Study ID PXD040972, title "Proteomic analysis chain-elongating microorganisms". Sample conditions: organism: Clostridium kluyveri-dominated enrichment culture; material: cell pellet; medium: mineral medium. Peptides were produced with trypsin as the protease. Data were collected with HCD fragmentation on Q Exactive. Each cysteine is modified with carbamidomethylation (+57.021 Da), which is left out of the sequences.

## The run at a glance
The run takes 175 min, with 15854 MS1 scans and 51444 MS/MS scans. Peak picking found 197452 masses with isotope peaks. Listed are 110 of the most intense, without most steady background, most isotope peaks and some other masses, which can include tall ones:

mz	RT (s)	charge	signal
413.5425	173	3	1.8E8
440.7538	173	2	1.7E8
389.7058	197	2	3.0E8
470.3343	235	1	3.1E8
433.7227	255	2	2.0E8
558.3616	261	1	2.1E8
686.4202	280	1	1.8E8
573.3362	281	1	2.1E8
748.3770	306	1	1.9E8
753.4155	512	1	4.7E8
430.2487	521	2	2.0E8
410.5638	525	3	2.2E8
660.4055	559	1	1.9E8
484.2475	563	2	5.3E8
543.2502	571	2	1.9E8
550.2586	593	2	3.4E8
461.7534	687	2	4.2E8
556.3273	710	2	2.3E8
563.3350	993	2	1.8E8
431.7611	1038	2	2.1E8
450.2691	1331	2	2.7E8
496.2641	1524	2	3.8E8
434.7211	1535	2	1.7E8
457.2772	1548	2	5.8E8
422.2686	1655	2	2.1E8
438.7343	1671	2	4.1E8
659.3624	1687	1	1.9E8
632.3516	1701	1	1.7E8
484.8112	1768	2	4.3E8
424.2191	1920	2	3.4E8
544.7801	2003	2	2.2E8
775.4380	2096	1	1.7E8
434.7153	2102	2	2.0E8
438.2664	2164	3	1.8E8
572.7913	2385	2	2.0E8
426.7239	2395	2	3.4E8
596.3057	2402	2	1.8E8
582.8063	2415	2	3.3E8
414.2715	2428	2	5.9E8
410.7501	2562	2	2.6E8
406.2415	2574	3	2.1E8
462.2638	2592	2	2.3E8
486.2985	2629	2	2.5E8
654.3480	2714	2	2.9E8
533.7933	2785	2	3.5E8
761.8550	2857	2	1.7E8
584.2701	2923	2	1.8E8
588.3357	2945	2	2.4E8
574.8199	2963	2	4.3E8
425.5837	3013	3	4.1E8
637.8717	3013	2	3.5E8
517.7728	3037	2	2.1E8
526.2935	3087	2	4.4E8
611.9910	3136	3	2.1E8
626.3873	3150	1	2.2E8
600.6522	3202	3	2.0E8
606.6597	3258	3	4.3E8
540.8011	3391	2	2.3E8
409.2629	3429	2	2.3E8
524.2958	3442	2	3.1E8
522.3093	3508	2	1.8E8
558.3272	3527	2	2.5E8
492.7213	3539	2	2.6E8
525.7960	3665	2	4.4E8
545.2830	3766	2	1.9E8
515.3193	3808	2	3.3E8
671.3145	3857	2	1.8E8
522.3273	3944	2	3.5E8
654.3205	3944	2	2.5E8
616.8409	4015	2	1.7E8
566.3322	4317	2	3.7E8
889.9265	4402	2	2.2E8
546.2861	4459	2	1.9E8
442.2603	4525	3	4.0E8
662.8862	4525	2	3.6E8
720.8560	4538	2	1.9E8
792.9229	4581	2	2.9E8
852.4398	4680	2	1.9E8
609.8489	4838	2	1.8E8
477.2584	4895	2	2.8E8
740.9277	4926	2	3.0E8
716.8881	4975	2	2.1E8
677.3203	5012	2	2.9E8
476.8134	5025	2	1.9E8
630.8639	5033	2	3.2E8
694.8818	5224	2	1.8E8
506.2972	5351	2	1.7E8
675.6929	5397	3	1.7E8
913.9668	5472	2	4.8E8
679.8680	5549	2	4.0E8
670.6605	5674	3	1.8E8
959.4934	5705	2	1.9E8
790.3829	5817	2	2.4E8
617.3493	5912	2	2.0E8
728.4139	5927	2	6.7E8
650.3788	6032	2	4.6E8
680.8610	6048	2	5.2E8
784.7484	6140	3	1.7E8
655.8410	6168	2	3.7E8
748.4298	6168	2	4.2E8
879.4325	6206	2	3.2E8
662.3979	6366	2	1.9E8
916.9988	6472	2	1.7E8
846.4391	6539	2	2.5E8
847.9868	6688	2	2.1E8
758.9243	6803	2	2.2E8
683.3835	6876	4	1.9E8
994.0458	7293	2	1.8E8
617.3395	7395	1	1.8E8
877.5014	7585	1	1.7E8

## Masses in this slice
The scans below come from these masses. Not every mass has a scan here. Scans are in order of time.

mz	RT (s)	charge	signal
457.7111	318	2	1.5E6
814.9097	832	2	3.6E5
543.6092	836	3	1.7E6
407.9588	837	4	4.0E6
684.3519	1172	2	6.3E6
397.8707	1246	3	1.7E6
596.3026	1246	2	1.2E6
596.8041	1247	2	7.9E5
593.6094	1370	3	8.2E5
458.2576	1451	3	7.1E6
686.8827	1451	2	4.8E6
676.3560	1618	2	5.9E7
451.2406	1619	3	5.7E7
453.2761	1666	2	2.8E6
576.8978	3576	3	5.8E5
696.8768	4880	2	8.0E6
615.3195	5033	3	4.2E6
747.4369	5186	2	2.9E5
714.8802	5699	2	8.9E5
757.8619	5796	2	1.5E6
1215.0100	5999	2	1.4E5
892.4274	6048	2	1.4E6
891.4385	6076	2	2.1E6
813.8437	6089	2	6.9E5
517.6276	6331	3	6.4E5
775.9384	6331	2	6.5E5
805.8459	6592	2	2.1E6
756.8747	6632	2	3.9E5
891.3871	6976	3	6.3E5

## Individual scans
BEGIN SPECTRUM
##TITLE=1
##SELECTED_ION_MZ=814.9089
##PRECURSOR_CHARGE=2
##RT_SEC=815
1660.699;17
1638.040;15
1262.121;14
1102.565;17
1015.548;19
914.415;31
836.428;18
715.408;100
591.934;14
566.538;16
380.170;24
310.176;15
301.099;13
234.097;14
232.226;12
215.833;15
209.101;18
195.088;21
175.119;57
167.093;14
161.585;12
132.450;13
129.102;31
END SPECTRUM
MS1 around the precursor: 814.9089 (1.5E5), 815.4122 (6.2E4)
Best hit: HGGGAFSGKDPTKVDR, 90%
Annotated peaks:
715.408 y6
175.119 y1
914.415 b10
380.170 b5
195.088 b2
1015.548 y9
1102.565 y10
167.093 a2
234.097 b3-H2O

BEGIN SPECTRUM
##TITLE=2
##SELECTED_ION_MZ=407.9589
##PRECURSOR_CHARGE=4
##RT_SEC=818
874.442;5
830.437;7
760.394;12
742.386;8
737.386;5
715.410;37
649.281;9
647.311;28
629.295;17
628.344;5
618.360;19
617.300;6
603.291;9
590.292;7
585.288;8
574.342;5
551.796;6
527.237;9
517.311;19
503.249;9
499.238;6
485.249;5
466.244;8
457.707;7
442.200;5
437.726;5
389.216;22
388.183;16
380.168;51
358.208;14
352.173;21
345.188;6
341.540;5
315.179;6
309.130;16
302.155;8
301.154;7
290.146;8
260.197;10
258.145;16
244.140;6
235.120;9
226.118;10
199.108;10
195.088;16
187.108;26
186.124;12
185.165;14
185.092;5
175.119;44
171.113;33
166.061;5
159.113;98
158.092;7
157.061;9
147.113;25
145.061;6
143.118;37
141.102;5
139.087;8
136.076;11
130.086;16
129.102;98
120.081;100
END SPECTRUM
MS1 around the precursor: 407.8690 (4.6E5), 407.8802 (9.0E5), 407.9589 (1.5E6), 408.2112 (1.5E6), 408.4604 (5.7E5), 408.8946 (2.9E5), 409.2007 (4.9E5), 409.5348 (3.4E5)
The same neutral mass as scan 1, at another charge and at about the same time. Shared peaks include scan 1's b2, b5, y1 and y6.
Best hit: HGGGAFSGKDPTKVDR, 99%
Annotated peaks:
120.081 imm(F)
380.168 b5
175.119 y1
715.410 y6
389.216 y3
352.173 a5
618.360 y5
517.311 y4
309.130 b4
388.183 int SGKD
195.088 b2
358.208 y6^2
527.237 b6
290.146 y2
830.437 y7
158.092 y1-NH3
457.707 b10^2
499.238 a6
551.796 y10^2

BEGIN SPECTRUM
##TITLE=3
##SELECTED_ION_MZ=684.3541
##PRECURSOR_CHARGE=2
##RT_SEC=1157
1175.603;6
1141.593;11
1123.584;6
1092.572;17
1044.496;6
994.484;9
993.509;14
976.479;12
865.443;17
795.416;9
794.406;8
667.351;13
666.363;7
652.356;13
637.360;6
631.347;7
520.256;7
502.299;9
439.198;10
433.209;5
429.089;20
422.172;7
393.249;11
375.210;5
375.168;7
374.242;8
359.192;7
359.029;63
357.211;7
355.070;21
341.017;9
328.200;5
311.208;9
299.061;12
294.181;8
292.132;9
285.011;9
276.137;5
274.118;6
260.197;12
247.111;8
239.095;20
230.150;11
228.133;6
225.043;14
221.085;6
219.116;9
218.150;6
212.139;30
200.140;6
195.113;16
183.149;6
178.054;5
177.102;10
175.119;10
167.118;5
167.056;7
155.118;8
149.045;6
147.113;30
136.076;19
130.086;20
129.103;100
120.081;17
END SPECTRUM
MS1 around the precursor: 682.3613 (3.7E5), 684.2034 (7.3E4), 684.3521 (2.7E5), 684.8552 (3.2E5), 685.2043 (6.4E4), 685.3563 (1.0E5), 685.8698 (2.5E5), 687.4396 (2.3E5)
Best hit: KM[+15.9949]VQAYEQNLK, 99%
Annotated peaks:
129.103 y1-H2O
212.139 b2-CH4SO
147.113 y1
130.086 y1-NH3
136.076 imm(Y)
865.443 y7
1092.572 y9
993.509 y8
652.356 precursor-CH4SO^2
260.197 y2
976.479 y8-NH3
502.299 y4
311.208 b3-CH4SO
994.484 b8
794.406 y6
374.242 y3
375.168 int M[+15.9949]VQ
357.211 y3-NH3
631.347 y5
1175.603 y10-CH4SO
276.137 b2
375.210 b3

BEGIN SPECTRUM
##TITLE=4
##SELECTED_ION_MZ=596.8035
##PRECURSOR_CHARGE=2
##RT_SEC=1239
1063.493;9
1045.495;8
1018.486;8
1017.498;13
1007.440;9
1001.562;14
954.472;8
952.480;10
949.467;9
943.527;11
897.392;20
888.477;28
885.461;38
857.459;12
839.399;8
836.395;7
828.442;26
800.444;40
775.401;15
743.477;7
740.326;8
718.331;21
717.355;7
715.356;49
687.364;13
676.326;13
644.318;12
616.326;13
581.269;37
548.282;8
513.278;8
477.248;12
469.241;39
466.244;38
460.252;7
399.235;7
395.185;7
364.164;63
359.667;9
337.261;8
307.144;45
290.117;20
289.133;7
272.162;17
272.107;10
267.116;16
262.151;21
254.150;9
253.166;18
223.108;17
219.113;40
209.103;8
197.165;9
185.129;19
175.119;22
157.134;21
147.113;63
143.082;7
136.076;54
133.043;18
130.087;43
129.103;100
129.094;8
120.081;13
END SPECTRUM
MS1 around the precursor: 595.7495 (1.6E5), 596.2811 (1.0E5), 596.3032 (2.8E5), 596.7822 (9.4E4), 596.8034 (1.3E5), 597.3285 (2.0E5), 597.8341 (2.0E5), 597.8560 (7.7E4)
Best hit: LRENMAIGCK as its M+1 isotope, 99%
Annotated peaks:
129.103 y1-H2O
147.113 y1
364.164 y3
715.356 b6
307.144 y2
130.087 y1-NH3
800.444 a7
885.461 b8
828.442 b7
290.117 y2-NH3
253.166 b2-NH3
133.043 imm(C(cam))
687.364 a6
1017.498 a9
616.326 a5
477.248 y4
644.318 b5
513.278 b4
1045.495 b9
548.282 y5
289.133 y2-H2O
399.235 b3

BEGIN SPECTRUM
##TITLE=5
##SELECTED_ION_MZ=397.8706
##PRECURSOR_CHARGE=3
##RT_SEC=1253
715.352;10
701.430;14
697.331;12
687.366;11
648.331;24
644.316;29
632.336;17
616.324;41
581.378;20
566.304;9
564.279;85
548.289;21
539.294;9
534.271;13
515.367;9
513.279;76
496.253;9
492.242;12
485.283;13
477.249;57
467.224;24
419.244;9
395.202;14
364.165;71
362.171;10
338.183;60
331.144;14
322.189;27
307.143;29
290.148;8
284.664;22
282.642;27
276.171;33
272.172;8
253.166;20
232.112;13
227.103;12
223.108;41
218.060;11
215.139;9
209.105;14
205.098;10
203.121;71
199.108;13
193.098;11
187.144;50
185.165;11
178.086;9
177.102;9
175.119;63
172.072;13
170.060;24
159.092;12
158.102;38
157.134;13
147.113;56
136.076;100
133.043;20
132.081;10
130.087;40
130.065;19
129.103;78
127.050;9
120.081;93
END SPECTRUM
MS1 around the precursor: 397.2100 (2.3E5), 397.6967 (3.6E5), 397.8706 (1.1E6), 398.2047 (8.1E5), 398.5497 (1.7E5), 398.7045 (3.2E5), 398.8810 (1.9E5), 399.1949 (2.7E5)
Best hit: LRENMAIGCK, 99%
Annotated peaks:
129.103 y1-H2O
513.279 b4
364.165 y3
477.249 y4
147.113 y1
616.324 a5
130.087 y1-NH3
644.316 b5
307.143 y2
548.289 y5
133.043 imm(C(cam))
253.166 b2-NH3
331.144 int IGC
485.283 a4
715.352 b6
496.253 b4-NH3

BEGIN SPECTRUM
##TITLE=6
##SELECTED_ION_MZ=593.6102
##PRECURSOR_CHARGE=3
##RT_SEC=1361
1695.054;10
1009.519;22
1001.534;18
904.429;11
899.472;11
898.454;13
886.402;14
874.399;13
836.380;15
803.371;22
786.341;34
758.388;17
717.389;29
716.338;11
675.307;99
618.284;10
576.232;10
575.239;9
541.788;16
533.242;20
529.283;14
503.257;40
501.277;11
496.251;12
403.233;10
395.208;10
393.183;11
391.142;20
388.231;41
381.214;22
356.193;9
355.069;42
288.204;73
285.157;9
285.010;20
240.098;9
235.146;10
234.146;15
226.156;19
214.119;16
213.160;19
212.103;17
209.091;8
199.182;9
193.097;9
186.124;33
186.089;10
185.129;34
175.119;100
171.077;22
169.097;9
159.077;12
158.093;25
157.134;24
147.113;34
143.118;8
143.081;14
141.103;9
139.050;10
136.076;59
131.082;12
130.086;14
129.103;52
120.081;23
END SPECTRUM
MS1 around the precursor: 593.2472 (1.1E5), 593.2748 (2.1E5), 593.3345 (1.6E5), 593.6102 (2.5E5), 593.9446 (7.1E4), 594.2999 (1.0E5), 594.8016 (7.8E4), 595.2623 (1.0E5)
Best hit: STAVHGYTSAQGDDNVR as its M+1 isotope, 99%
Annotated peaks:
175.119 y1
675.307 y6
136.076 imm(Y)
388.231 y3
503.257 y4
786.341 y7-NH3
158.093 y1-NH3
171.077 b2-H2O
803.371 y7
886.402 b9-H2O
874.399 y8
496.251 b5
904.429 b9
393.183 y7-H2O^2
716.338 b7
618.284 y5

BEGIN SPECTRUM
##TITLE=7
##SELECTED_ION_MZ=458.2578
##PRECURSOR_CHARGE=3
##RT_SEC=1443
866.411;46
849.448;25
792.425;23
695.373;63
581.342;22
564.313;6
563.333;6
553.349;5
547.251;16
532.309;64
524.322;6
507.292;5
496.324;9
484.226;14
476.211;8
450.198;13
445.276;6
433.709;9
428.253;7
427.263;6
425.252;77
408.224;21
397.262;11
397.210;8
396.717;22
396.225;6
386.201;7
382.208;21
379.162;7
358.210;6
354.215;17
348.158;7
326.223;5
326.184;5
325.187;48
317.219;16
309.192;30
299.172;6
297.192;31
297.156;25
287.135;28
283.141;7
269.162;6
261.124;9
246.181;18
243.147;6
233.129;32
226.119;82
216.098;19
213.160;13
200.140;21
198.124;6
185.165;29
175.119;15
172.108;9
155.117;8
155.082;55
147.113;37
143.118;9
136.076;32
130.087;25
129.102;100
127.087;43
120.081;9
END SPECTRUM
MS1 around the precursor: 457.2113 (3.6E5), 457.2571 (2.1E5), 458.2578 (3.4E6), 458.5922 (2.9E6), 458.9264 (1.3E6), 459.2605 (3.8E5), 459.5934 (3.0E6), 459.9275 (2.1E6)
Best hit: KAPGAVGPYSQAVK, 99%
Annotated peaks:
129.102 y1-H2O
226.119 int APG
425.252 b5
532.309 y5
695.373 y6
155.082 int PG
325.187 int PGAV
127.087 int PG-CO
147.113 y1
233.129 int PY-CO
136.076 imm(Y)
297.192 b3
287.135 int SQA
130.087 y1-NH3
849.448 y8
297.156 int APGA
792.425 y7
396.717 y7^2
581.342 b7
382.208 int PGAVG
200.140 b2
408.224 b5-NH3
216.098 int SQ
246.181 y2
354.215 b4
547.251 int PYSQA
317.219 y3
450.198 int YSQA
261.124 int PY
496.324 a6
476.211 int PYSQ
348.158 int PYS
386.201 int SQAV
379.162 int YSQ
428.253 y4-NH3
445.276 y4
563.333 b7-H2O
299.172 int QAV
524.322 b6
564.313 b7-NH3
553.349 a7
507.292 b6-NH3

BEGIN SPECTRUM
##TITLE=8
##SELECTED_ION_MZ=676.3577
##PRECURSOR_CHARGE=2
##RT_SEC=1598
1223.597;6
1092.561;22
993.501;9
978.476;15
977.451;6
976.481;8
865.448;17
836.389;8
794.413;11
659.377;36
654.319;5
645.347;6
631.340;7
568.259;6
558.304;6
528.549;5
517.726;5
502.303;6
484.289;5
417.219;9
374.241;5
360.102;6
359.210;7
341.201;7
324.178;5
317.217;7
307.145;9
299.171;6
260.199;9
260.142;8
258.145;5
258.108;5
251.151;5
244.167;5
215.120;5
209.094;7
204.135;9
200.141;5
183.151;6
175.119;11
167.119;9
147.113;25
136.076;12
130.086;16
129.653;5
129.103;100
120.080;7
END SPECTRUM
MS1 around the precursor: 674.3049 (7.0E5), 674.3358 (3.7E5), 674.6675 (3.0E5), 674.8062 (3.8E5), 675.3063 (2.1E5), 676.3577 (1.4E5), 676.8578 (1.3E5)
Against scan 3, the neutral mass is about 15.99 Da lighter. The peaks in common include that scan's y2, y3, y4, y5, y6, y7, y8 and y9. Shifted by that mass: that scan's b2 to 260.142, b3 to 359.210, b8 to 978.476.
Best hit: KMVQAYEQNLK, 99%
Annotated peaks:
129.103 y1-H2O
147.113 y1
1092.561 y9
865.448 y7
130.086 y1-NH3
978.476 b8
136.076 imm(Y)
794.413 y6
993.501 y8
260.199 y2
260.142 b2
976.481 y8-NH3
631.340 y5
359.210 b3
341.201 b3-H2O
1223.597 y10
299.171 int VQA
558.304 b5
502.303 y4
484.289 y4-H2O
374.241 y3

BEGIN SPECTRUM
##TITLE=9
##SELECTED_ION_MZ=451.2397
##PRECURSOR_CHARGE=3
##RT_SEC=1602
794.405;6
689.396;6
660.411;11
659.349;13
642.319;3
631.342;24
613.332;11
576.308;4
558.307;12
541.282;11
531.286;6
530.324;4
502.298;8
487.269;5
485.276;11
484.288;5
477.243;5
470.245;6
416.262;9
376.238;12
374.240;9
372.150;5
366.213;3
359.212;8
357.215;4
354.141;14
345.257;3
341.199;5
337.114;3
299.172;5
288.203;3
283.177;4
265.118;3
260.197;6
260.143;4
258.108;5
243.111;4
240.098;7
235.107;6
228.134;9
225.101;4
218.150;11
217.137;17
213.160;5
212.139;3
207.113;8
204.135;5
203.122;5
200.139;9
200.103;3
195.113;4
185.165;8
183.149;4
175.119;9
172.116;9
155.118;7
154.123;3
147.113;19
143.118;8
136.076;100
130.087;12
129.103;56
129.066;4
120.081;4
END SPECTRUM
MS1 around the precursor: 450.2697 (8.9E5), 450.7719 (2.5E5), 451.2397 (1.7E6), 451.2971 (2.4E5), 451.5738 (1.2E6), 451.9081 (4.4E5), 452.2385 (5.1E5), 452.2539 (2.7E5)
Same neutral mass as scan 8, in a different charge state and at about the same time. Shared peaks include scan 8's b3, b5, y1, y2, y3, y4, y5 and y6.
Best hit: KMVQAYEQNLK, 99%
Annotated peaks:
136.076 imm(Y)
129.103 y1-H2O
631.342 y5
147.113 y1
354.141 int EQN-H2O
130.087 y1-NH3
558.307 b5
613.332 y5-H2O
541.282 b5-NH3
485.276 y4-NH3
228.134 int VQ
374.240 y3
200.139 int VQ-CO
359.212 b3
207.113 int AY-CO
502.298 y4
240.098 int EQ-H2O
260.197 y2
235.107 int AY
794.405 y6
470.245 b4-NH3
484.288 y4-H2O
299.172 int VQA
341.199 b3-H2O
372.150 int EQN
487.269 b4
258.108 int EQ
260.143 b2
357.215 y3-NH3
243.111 int QN
200.103 int QA

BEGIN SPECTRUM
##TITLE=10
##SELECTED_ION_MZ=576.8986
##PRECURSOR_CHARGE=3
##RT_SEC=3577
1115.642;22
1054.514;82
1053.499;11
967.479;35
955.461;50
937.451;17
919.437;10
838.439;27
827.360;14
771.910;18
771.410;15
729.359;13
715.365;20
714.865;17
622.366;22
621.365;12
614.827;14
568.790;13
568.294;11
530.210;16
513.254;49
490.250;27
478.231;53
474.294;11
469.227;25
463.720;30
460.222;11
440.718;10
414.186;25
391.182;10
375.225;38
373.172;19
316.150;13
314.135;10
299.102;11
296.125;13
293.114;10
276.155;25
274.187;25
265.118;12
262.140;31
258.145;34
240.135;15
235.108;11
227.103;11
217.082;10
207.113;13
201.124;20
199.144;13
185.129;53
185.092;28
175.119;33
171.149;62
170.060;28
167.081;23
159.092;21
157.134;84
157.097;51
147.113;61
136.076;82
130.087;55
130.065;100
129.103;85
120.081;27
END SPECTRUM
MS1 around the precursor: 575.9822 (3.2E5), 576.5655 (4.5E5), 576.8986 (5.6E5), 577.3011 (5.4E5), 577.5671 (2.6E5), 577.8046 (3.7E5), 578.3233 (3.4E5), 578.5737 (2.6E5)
Best hit: unassigned

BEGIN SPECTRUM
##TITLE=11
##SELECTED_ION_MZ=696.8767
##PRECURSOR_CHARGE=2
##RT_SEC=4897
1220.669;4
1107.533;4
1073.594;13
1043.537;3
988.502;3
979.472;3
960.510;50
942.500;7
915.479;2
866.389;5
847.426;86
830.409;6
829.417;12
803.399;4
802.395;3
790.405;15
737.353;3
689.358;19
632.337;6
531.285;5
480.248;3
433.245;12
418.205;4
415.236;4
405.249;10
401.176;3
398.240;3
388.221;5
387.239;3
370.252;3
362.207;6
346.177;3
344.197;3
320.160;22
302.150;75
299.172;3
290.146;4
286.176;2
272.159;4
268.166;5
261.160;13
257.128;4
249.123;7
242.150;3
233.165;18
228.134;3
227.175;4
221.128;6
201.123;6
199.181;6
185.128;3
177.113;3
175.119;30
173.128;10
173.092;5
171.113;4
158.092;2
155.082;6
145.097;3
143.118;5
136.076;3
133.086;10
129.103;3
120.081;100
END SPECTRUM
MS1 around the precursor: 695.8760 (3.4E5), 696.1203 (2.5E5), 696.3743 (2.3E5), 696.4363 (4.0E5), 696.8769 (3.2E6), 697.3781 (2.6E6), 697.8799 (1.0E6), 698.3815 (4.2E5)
Best hit: ATFLLGTGTLQDR, 99%
Annotated peaks:
120.081 imm(F)
847.426 y8
302.150 b3-H2O
960.510 y9
175.119 y1
320.160 b3
689.358 y6
233.165 int FL-CO
790.405 y7
261.160 int FL
1073.594 y10
829.417 y8-H2O
433.245 b4
405.249 a4
942.500 y9-H2O
249.123 int TF
632.337 y5
155.082 b2-H2O
199.181 int LL-CO
221.128 int TF-CO
362.207 int TFL
143.118 int LG-CO
173.092 b2
531.285 y4
415.236 b4-H2O
227.175 int LL
272.159 int LGT
418.205 y3
290.146 y2
171.113 int LG
1220.669 y11
145.097 a2
344.197 int TFL-H2O
242.150 int LQ
401.176 y3-NH3
158.092 y1-NH3

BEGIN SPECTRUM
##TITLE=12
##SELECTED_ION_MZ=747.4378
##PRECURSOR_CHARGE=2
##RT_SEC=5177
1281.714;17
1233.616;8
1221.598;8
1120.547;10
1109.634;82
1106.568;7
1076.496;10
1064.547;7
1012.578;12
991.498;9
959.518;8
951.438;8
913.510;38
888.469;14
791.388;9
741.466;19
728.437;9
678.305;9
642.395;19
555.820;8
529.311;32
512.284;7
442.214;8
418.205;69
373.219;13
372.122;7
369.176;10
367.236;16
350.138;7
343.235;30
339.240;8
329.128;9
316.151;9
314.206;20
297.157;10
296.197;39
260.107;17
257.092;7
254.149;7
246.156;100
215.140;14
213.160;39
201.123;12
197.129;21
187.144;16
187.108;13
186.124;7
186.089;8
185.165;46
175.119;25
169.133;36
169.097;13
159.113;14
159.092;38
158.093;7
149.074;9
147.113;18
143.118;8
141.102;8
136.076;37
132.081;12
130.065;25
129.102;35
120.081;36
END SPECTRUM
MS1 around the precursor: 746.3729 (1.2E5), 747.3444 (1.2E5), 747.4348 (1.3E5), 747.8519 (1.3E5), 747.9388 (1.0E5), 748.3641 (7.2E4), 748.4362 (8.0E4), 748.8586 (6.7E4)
Best hit: VITAPVGDVLPGVTR, 99%
Annotated peaks:
1109.634 y11
185.165 a2
213.160 b2
296.197 b3-H2O
913.510 y9
529.311 y5
175.119 y1
314.206 b3
642.395 y6
741.466 y7
1281.714 y13
367.236 b4-H2O
1012.578 y10
369.176 int PVGD
512.284 y5-NH3
254.149 int PVG
158.093 y1-NH3

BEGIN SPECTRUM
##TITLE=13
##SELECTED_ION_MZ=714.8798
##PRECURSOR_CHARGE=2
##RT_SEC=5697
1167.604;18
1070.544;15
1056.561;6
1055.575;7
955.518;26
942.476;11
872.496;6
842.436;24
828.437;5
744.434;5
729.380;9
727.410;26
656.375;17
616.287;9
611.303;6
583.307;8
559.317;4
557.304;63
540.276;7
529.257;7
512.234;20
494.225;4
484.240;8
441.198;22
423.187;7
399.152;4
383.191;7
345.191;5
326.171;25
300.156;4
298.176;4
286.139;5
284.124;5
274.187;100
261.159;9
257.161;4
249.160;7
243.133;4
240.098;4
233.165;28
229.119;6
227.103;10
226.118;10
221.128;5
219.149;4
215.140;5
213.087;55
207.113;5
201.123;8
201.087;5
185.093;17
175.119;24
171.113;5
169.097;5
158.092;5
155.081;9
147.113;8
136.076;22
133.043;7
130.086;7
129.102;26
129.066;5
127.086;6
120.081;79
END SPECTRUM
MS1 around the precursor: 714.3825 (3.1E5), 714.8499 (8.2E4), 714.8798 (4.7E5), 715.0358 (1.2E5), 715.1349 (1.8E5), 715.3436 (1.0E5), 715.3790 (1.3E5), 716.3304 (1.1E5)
Best hit: GPAFLNVLSPCPR as its M+1 isotope, 99%
Annotated peaks:
120.081 imm(F)
175.119 y1
512.234 y4-NH3
942.476 y8
226.118 b3
155.081 b2
616.287 y5
729.380 y6
1055.575 y9
529.257 y4
133.043 imm(C(cam))
127.086 a2
828.437 y7
158.092 y1-NH3
298.176 int LSP

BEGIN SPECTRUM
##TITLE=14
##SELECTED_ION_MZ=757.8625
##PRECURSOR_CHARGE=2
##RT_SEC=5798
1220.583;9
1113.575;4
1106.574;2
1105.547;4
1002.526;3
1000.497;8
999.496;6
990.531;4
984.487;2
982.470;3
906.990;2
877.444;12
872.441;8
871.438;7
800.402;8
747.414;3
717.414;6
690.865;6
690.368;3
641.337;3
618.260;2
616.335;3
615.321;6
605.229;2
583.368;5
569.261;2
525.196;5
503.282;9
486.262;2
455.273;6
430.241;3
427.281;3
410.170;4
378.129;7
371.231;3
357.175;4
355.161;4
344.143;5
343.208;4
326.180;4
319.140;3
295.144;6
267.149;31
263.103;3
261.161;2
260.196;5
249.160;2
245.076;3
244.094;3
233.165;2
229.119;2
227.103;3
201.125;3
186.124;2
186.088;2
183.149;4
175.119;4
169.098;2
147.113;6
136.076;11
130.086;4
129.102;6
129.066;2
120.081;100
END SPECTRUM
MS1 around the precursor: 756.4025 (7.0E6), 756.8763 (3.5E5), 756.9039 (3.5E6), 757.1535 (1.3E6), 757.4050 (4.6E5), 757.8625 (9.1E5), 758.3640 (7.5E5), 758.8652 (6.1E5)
Best hit: FFDDICTINEIK, 99%
Annotated peaks:
120.081 imm(F)
267.149 a2
877.444 y7
1220.583 y10
503.282 y4
378.129 int FDD
295.144 b2
147.113 y1
129.102 y1-H2O
717.414 y6
260.196 y2
525.196 b4
344.143 int DDI
357.175 int INE
410.170 b3
990.531 y8
1105.547 y9
130.086 y1-NH3
244.094 int NE
263.103 int FD
371.231 y3-H2O
201.125 int DI-CO
229.119 int DI

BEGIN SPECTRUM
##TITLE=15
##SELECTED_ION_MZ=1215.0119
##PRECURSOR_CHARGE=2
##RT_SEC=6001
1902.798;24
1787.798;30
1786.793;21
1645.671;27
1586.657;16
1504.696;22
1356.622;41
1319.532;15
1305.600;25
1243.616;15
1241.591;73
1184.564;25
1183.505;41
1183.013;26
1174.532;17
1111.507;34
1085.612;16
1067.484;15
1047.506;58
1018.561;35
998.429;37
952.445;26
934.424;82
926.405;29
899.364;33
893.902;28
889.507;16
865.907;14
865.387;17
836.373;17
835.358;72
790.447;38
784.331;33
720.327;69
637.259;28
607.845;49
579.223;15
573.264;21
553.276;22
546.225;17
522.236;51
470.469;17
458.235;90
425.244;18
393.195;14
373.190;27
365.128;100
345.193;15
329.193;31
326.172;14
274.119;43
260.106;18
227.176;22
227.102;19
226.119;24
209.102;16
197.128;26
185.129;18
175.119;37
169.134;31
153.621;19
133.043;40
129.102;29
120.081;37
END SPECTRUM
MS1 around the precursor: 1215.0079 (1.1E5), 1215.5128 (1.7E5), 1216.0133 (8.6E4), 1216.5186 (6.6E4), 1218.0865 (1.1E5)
Best hit: FGCVDGPEFDGHLVDFDEAM[+15.9949]R, 99%
Annotated peaks:
365.128 b3
458.235 y4-CH4SO
934.424 y8-CH4SO
1241.591 y11-CH4SO
835.358 y7-CH4SO
1047.506 y9-CH4SO
522.236 y4
1183.505 precursor-CH4SO^2+i
1356.622 y12-CH4SO
133.043 imm(C(cam))
998.429 y8
120.081 imm(F)
175.119 y1
1111.507 y9
784.331 y6
899.364 y7
329.193 y3-CH4SO
637.259 y5
1645.671 b15
1183.013 precursor-CH4SO^2
1305.600 y11
1184.564 y10-CH4SO
573.264 y5-CH4SO
579.223 b5
393.195 y3

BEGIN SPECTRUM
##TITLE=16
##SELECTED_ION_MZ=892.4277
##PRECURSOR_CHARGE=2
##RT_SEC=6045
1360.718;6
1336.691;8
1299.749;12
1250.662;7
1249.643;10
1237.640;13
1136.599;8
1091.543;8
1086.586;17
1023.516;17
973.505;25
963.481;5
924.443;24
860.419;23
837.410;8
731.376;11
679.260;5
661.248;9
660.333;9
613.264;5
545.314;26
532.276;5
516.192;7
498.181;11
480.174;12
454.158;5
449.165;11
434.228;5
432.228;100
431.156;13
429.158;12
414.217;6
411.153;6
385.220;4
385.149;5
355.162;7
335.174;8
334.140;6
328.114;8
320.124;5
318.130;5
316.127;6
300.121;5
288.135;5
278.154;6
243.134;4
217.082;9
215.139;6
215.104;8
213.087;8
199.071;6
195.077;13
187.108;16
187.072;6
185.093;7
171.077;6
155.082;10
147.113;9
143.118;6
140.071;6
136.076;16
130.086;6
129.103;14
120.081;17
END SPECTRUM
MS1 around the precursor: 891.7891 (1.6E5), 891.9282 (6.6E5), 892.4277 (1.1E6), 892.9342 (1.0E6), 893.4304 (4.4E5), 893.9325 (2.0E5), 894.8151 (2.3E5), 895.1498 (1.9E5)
Best hit: ETDTSYLIEADLPGMK as its M+1 isotope, 99%
Annotated peaks:
432.228 y4
545.314 y5
973.505 y9
860.419 y8
1086.586 y10
136.076 imm(Y)
129.103 y1-H2O
429.158 b4-H2O
731.376 y7
1249.643 y11
155.082 int PG
217.082 int TD
147.113 y1
660.333 y6
335.174 y3
213.087 b2-H2O
1336.691 y12
328.114 b3-H2O
516.192 b5-H2O
215.139 int IE-CO
278.154 y2
130.086 y1-NH3
187.072 int AD
414.217 y4-H2O
199.071 int TD-H2O
318.130 a3
679.260 b6-H2O
243.134 int IE

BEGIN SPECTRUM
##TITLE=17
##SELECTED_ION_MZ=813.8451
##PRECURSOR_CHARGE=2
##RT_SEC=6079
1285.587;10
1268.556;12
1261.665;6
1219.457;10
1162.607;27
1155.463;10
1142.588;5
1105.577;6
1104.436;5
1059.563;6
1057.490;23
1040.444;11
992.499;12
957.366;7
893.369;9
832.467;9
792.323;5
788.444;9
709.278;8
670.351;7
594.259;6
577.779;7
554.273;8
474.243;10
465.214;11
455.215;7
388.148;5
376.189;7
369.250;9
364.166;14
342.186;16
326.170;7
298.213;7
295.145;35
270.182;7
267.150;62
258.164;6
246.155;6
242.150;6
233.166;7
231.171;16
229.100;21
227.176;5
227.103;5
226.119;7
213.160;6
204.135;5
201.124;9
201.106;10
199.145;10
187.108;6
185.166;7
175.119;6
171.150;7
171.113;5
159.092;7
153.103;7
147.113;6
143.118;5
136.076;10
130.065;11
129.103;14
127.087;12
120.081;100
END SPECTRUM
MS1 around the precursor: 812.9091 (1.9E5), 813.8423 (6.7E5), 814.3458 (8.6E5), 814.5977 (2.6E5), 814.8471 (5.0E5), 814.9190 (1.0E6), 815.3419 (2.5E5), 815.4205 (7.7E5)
Best hit: FFLDFTM[+15.9949]DETCGK, 99%
Annotated peaks:
120.081 imm(F)
267.150 a2
295.145 b2
129.103 y1-H2O
364.166 y3
1268.556 y11-CH4SO
1040.444 y9-CH4SO
465.214 y4
1155.463 y10-CH4SO
1219.457 y10
893.369 y8-CH4SO
709.278 y6
376.189 int FLD
957.366 y8
594.259 y5
147.113 y1
187.108 y2-NH3
204.135 y2
792.323 y7-CH4SO
1104.436 y9

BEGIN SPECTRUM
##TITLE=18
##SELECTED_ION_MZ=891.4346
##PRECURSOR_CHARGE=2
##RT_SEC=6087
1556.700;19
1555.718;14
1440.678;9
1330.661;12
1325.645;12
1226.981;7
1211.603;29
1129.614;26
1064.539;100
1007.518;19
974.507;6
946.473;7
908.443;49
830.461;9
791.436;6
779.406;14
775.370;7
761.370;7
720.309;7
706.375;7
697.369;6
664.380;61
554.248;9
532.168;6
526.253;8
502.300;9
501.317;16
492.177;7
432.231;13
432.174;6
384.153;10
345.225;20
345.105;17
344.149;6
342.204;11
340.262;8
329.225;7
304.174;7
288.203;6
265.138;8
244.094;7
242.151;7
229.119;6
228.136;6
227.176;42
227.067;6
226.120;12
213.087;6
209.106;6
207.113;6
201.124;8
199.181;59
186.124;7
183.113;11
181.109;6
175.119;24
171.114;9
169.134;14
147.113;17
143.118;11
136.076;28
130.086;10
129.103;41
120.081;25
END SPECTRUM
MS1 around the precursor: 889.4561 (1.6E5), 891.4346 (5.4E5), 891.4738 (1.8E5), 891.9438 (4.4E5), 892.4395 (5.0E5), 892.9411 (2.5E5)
Best hit: ILDDNFGVEDYGVGIR, 90%
Annotated peaks:
1064.539 y10
664.380 y6
199.181 a2
908.443 y8
227.176 b2
1211.603 y11
136.076 imm(Y)
120.081 imm(F)
175.119 y1
345.225 y3
1007.518 y9
345.105 int DDN
501.317 y5
779.406 y7
1555.718 y14
1325.645 y12
143.118 int GI-CO
342.204 b3
1440.678 y13
171.114 int GI
554.248 b5-NH3
201.124 int LD-CO
492.177 int DDNF
775.370 b7
229.119 int LD
288.203 y2

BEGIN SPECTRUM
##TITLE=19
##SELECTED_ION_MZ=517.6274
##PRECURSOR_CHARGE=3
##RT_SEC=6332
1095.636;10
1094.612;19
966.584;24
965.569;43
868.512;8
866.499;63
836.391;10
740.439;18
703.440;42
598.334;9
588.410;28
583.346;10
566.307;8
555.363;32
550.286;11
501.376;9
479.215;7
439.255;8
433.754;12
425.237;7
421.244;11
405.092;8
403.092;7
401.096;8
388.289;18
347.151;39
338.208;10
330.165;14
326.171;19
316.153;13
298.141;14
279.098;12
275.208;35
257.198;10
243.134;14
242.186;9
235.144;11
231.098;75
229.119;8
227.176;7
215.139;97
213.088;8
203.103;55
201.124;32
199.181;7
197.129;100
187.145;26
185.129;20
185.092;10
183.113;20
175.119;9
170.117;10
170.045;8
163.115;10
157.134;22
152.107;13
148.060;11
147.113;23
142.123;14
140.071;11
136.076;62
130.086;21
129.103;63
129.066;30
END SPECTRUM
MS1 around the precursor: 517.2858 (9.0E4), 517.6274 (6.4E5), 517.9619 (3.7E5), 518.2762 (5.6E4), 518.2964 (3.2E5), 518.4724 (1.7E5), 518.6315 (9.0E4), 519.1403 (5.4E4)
Best hit: EILTEVYDSLIKK, 99%
Annotated peaks:
215.139 a2
866.499 y7
129.103 y1-H2O
136.076 imm(Y)
965.569 y8
703.440 y6
275.208 y2
588.410 y5
147.113 y1
130.086 y1-NH3
1094.612 y9
388.289 y3
243.134 b2
298.141 int DSL-H2O
330.165 int TEV
316.153 int DSL
433.754 y7^2
257.198 y2-H2O
338.208 b3-H2O
501.376 y4
598.334 y10^2
439.255 b4-H2O
479.215 int YDSL
425.237 y7-NH3^2

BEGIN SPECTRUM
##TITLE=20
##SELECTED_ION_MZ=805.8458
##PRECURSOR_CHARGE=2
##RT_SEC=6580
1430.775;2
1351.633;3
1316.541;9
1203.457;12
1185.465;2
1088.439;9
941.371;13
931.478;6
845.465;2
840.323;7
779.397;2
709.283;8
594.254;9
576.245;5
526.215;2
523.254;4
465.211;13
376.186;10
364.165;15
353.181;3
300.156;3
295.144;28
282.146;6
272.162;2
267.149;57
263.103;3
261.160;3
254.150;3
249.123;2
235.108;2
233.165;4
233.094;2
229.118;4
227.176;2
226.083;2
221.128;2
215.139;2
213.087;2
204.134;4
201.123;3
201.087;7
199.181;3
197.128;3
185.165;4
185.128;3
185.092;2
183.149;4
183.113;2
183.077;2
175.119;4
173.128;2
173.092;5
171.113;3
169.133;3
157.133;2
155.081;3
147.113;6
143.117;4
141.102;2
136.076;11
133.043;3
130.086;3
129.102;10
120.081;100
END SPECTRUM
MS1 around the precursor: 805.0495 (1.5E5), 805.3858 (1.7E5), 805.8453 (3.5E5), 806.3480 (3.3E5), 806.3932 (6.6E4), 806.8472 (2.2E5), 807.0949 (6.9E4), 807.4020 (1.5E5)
Relative to scan 17, the neutral mass is about 16.00 Da lighter. Shared peaks include that scan's b2, y1, y2, y3, y4, y5 and y6. Moved by the same mass: scan 17's y8 to 941.371, y9 to 1088.439, y10 to 1203.457.
Best hit: FFLDFTMDETCGK, 99%
Annotated peaks:
120.081 imm(F)
267.149 a2
295.144 b2
364.165 y3
941.371 y8
465.211 y4
1203.457 y10
129.102 y1-H2O
376.186 int FLD
1088.439 y9
1316.541 y11
594.254 y5
709.283 y6
840.323 y7
147.113 y1
576.245 y5-H2O
229.118 int LD
233.165 int FL-CO
523.254 b4
204.134 y2
130.086 y1-NH3
201.123 int LD-CO
261.160 int FL
263.103 int DF
133.043 imm(C(cam))
233.094 int TM
1185.465 y10-H2O
221.128 int FT-CO
235.108 int DF-CO
249.123 int FT

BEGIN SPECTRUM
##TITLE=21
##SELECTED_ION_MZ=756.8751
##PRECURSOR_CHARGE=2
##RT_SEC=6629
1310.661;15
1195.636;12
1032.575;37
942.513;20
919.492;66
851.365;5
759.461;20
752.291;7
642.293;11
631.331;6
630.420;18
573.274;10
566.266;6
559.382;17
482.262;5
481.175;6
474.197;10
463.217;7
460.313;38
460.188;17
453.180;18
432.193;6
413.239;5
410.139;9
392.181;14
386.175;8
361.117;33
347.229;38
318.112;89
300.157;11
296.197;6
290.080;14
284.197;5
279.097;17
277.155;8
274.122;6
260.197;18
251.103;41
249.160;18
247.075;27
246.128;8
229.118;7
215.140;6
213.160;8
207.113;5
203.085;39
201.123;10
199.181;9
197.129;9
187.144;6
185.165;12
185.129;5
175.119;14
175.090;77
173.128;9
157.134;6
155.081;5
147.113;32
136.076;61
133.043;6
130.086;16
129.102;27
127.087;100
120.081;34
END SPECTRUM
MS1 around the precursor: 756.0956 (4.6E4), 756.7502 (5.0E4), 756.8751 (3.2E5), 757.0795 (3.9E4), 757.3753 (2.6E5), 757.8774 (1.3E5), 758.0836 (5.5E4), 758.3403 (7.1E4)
Best hit: AMDYLCEAVLSLK, 99%
Annotated peaks:
318.112 b3
175.090 a2
919.492 y8
136.076 imm(Y)
251.103 int DY-CO
203.085 b2
460.313 y4
347.229 y3
1032.575 y9
361.117 int CEA
147.113 y1
247.075 int MD
129.102 y1-H2O
759.461 y7
630.420 y6
453.180 a4
260.197 y2
249.160 int YL-CO
279.097 int DY
559.382 y5
460.188 int CEAV
130.086 y1-NH3
1310.661 y11
392.181 int DYL
290.080 int CE
1195.636 y10
185.165 int VL-CO
300.157 int EAV
201.123 int LS
410.139 int MDY
173.128 int LS-CO
277.155 int YL
213.160 int VL
246.128 int LC-CO
274.122 int LC
481.175 b4
133.043 imm(C(cam))
413.239 int EAVL
284.197 int AVL

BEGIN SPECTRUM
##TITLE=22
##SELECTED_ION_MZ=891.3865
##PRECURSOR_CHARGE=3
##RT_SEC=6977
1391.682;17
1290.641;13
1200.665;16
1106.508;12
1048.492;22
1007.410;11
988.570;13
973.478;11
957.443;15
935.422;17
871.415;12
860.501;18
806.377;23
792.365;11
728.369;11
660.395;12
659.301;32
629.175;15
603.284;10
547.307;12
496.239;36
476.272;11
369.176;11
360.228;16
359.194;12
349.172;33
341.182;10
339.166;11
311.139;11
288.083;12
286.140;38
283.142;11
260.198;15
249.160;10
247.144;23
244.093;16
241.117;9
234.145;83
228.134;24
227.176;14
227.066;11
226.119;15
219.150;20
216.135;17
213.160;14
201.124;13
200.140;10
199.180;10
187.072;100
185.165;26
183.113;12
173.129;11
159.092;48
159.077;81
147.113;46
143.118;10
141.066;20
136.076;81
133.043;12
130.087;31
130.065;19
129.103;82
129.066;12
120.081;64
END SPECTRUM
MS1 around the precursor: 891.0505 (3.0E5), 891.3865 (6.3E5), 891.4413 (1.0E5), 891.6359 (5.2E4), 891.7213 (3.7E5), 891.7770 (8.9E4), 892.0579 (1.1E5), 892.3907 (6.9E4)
Best hit: DAVQDDDGDYWTNKLEFYFDSK as its M+1 isotope, 75%
Annotated peaks:
187.072 b2
234.145 y2
129.103 y1-H2O
136.076 imm(Y)
159.077 a2
120.081 imm(F)
159.092 imm(W)
147.113 y1
286.140 b3
496.239 y4
349.172 y3
659.301 y5
130.087 y1-NH3
228.134 int VQ
806.377 y6
1048.492 y8
216.135 y2-H2O
1391.682 y11
935.422 y7
244.093 int QD
1290.641 y10
288.083 int DDG
283.142 int FY-CO
311.139 int FY
200.140 int VQ-CO

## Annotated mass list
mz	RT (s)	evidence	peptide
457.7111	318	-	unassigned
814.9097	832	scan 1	HGGGAFSGKDPTKVDR
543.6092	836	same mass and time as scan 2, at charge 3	HGGGAFSGKDPTKVDR
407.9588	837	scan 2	HGGGAFSGKDPTKVDR
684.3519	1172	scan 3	KM[+15.9949]VQAYEQNLK
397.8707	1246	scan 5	LRENMAIGCK
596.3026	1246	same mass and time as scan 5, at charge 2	LRENMAIGCK
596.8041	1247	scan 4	LRENMAIGCK as its M+1 isotope
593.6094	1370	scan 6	STAVHGYTSAQGDDNVR as its M+1 isotope
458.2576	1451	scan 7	KAPGAVGPYSQAVK
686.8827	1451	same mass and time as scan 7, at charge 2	KAPGAVGPYSQAVK
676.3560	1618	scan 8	KMVQAYEQNLK
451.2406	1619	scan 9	KMVQAYEQNLK
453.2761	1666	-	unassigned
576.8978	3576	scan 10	unassigned
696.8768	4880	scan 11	ATFLLGTGTLQDR
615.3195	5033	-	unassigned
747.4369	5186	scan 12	VITAPVGDVLPGVTR
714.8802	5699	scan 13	GPAFLNVLSPCPR as its M+1 isotope
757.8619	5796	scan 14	FFDDICTINEIK
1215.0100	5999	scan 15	FGCVDGPEFDGHLVDFDEAM[+15.9949]R
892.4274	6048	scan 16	ETDTSYLIEADLPGMK as its M+1 isotope
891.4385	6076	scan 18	ILDDNFGVEDYGVGIR
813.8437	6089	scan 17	FFLDFTM[+15.9949]DETCGK
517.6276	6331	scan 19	EILTEVYDSLIKK
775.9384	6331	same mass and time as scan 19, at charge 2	EILTEVYDSLIKK
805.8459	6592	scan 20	FFLDFTMDETCGK
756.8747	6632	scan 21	AMDYLCEAVLSLK
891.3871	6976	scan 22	DAVQDDDGDYWTNKLEFYFDSK as its M+1 isotope (uncertain)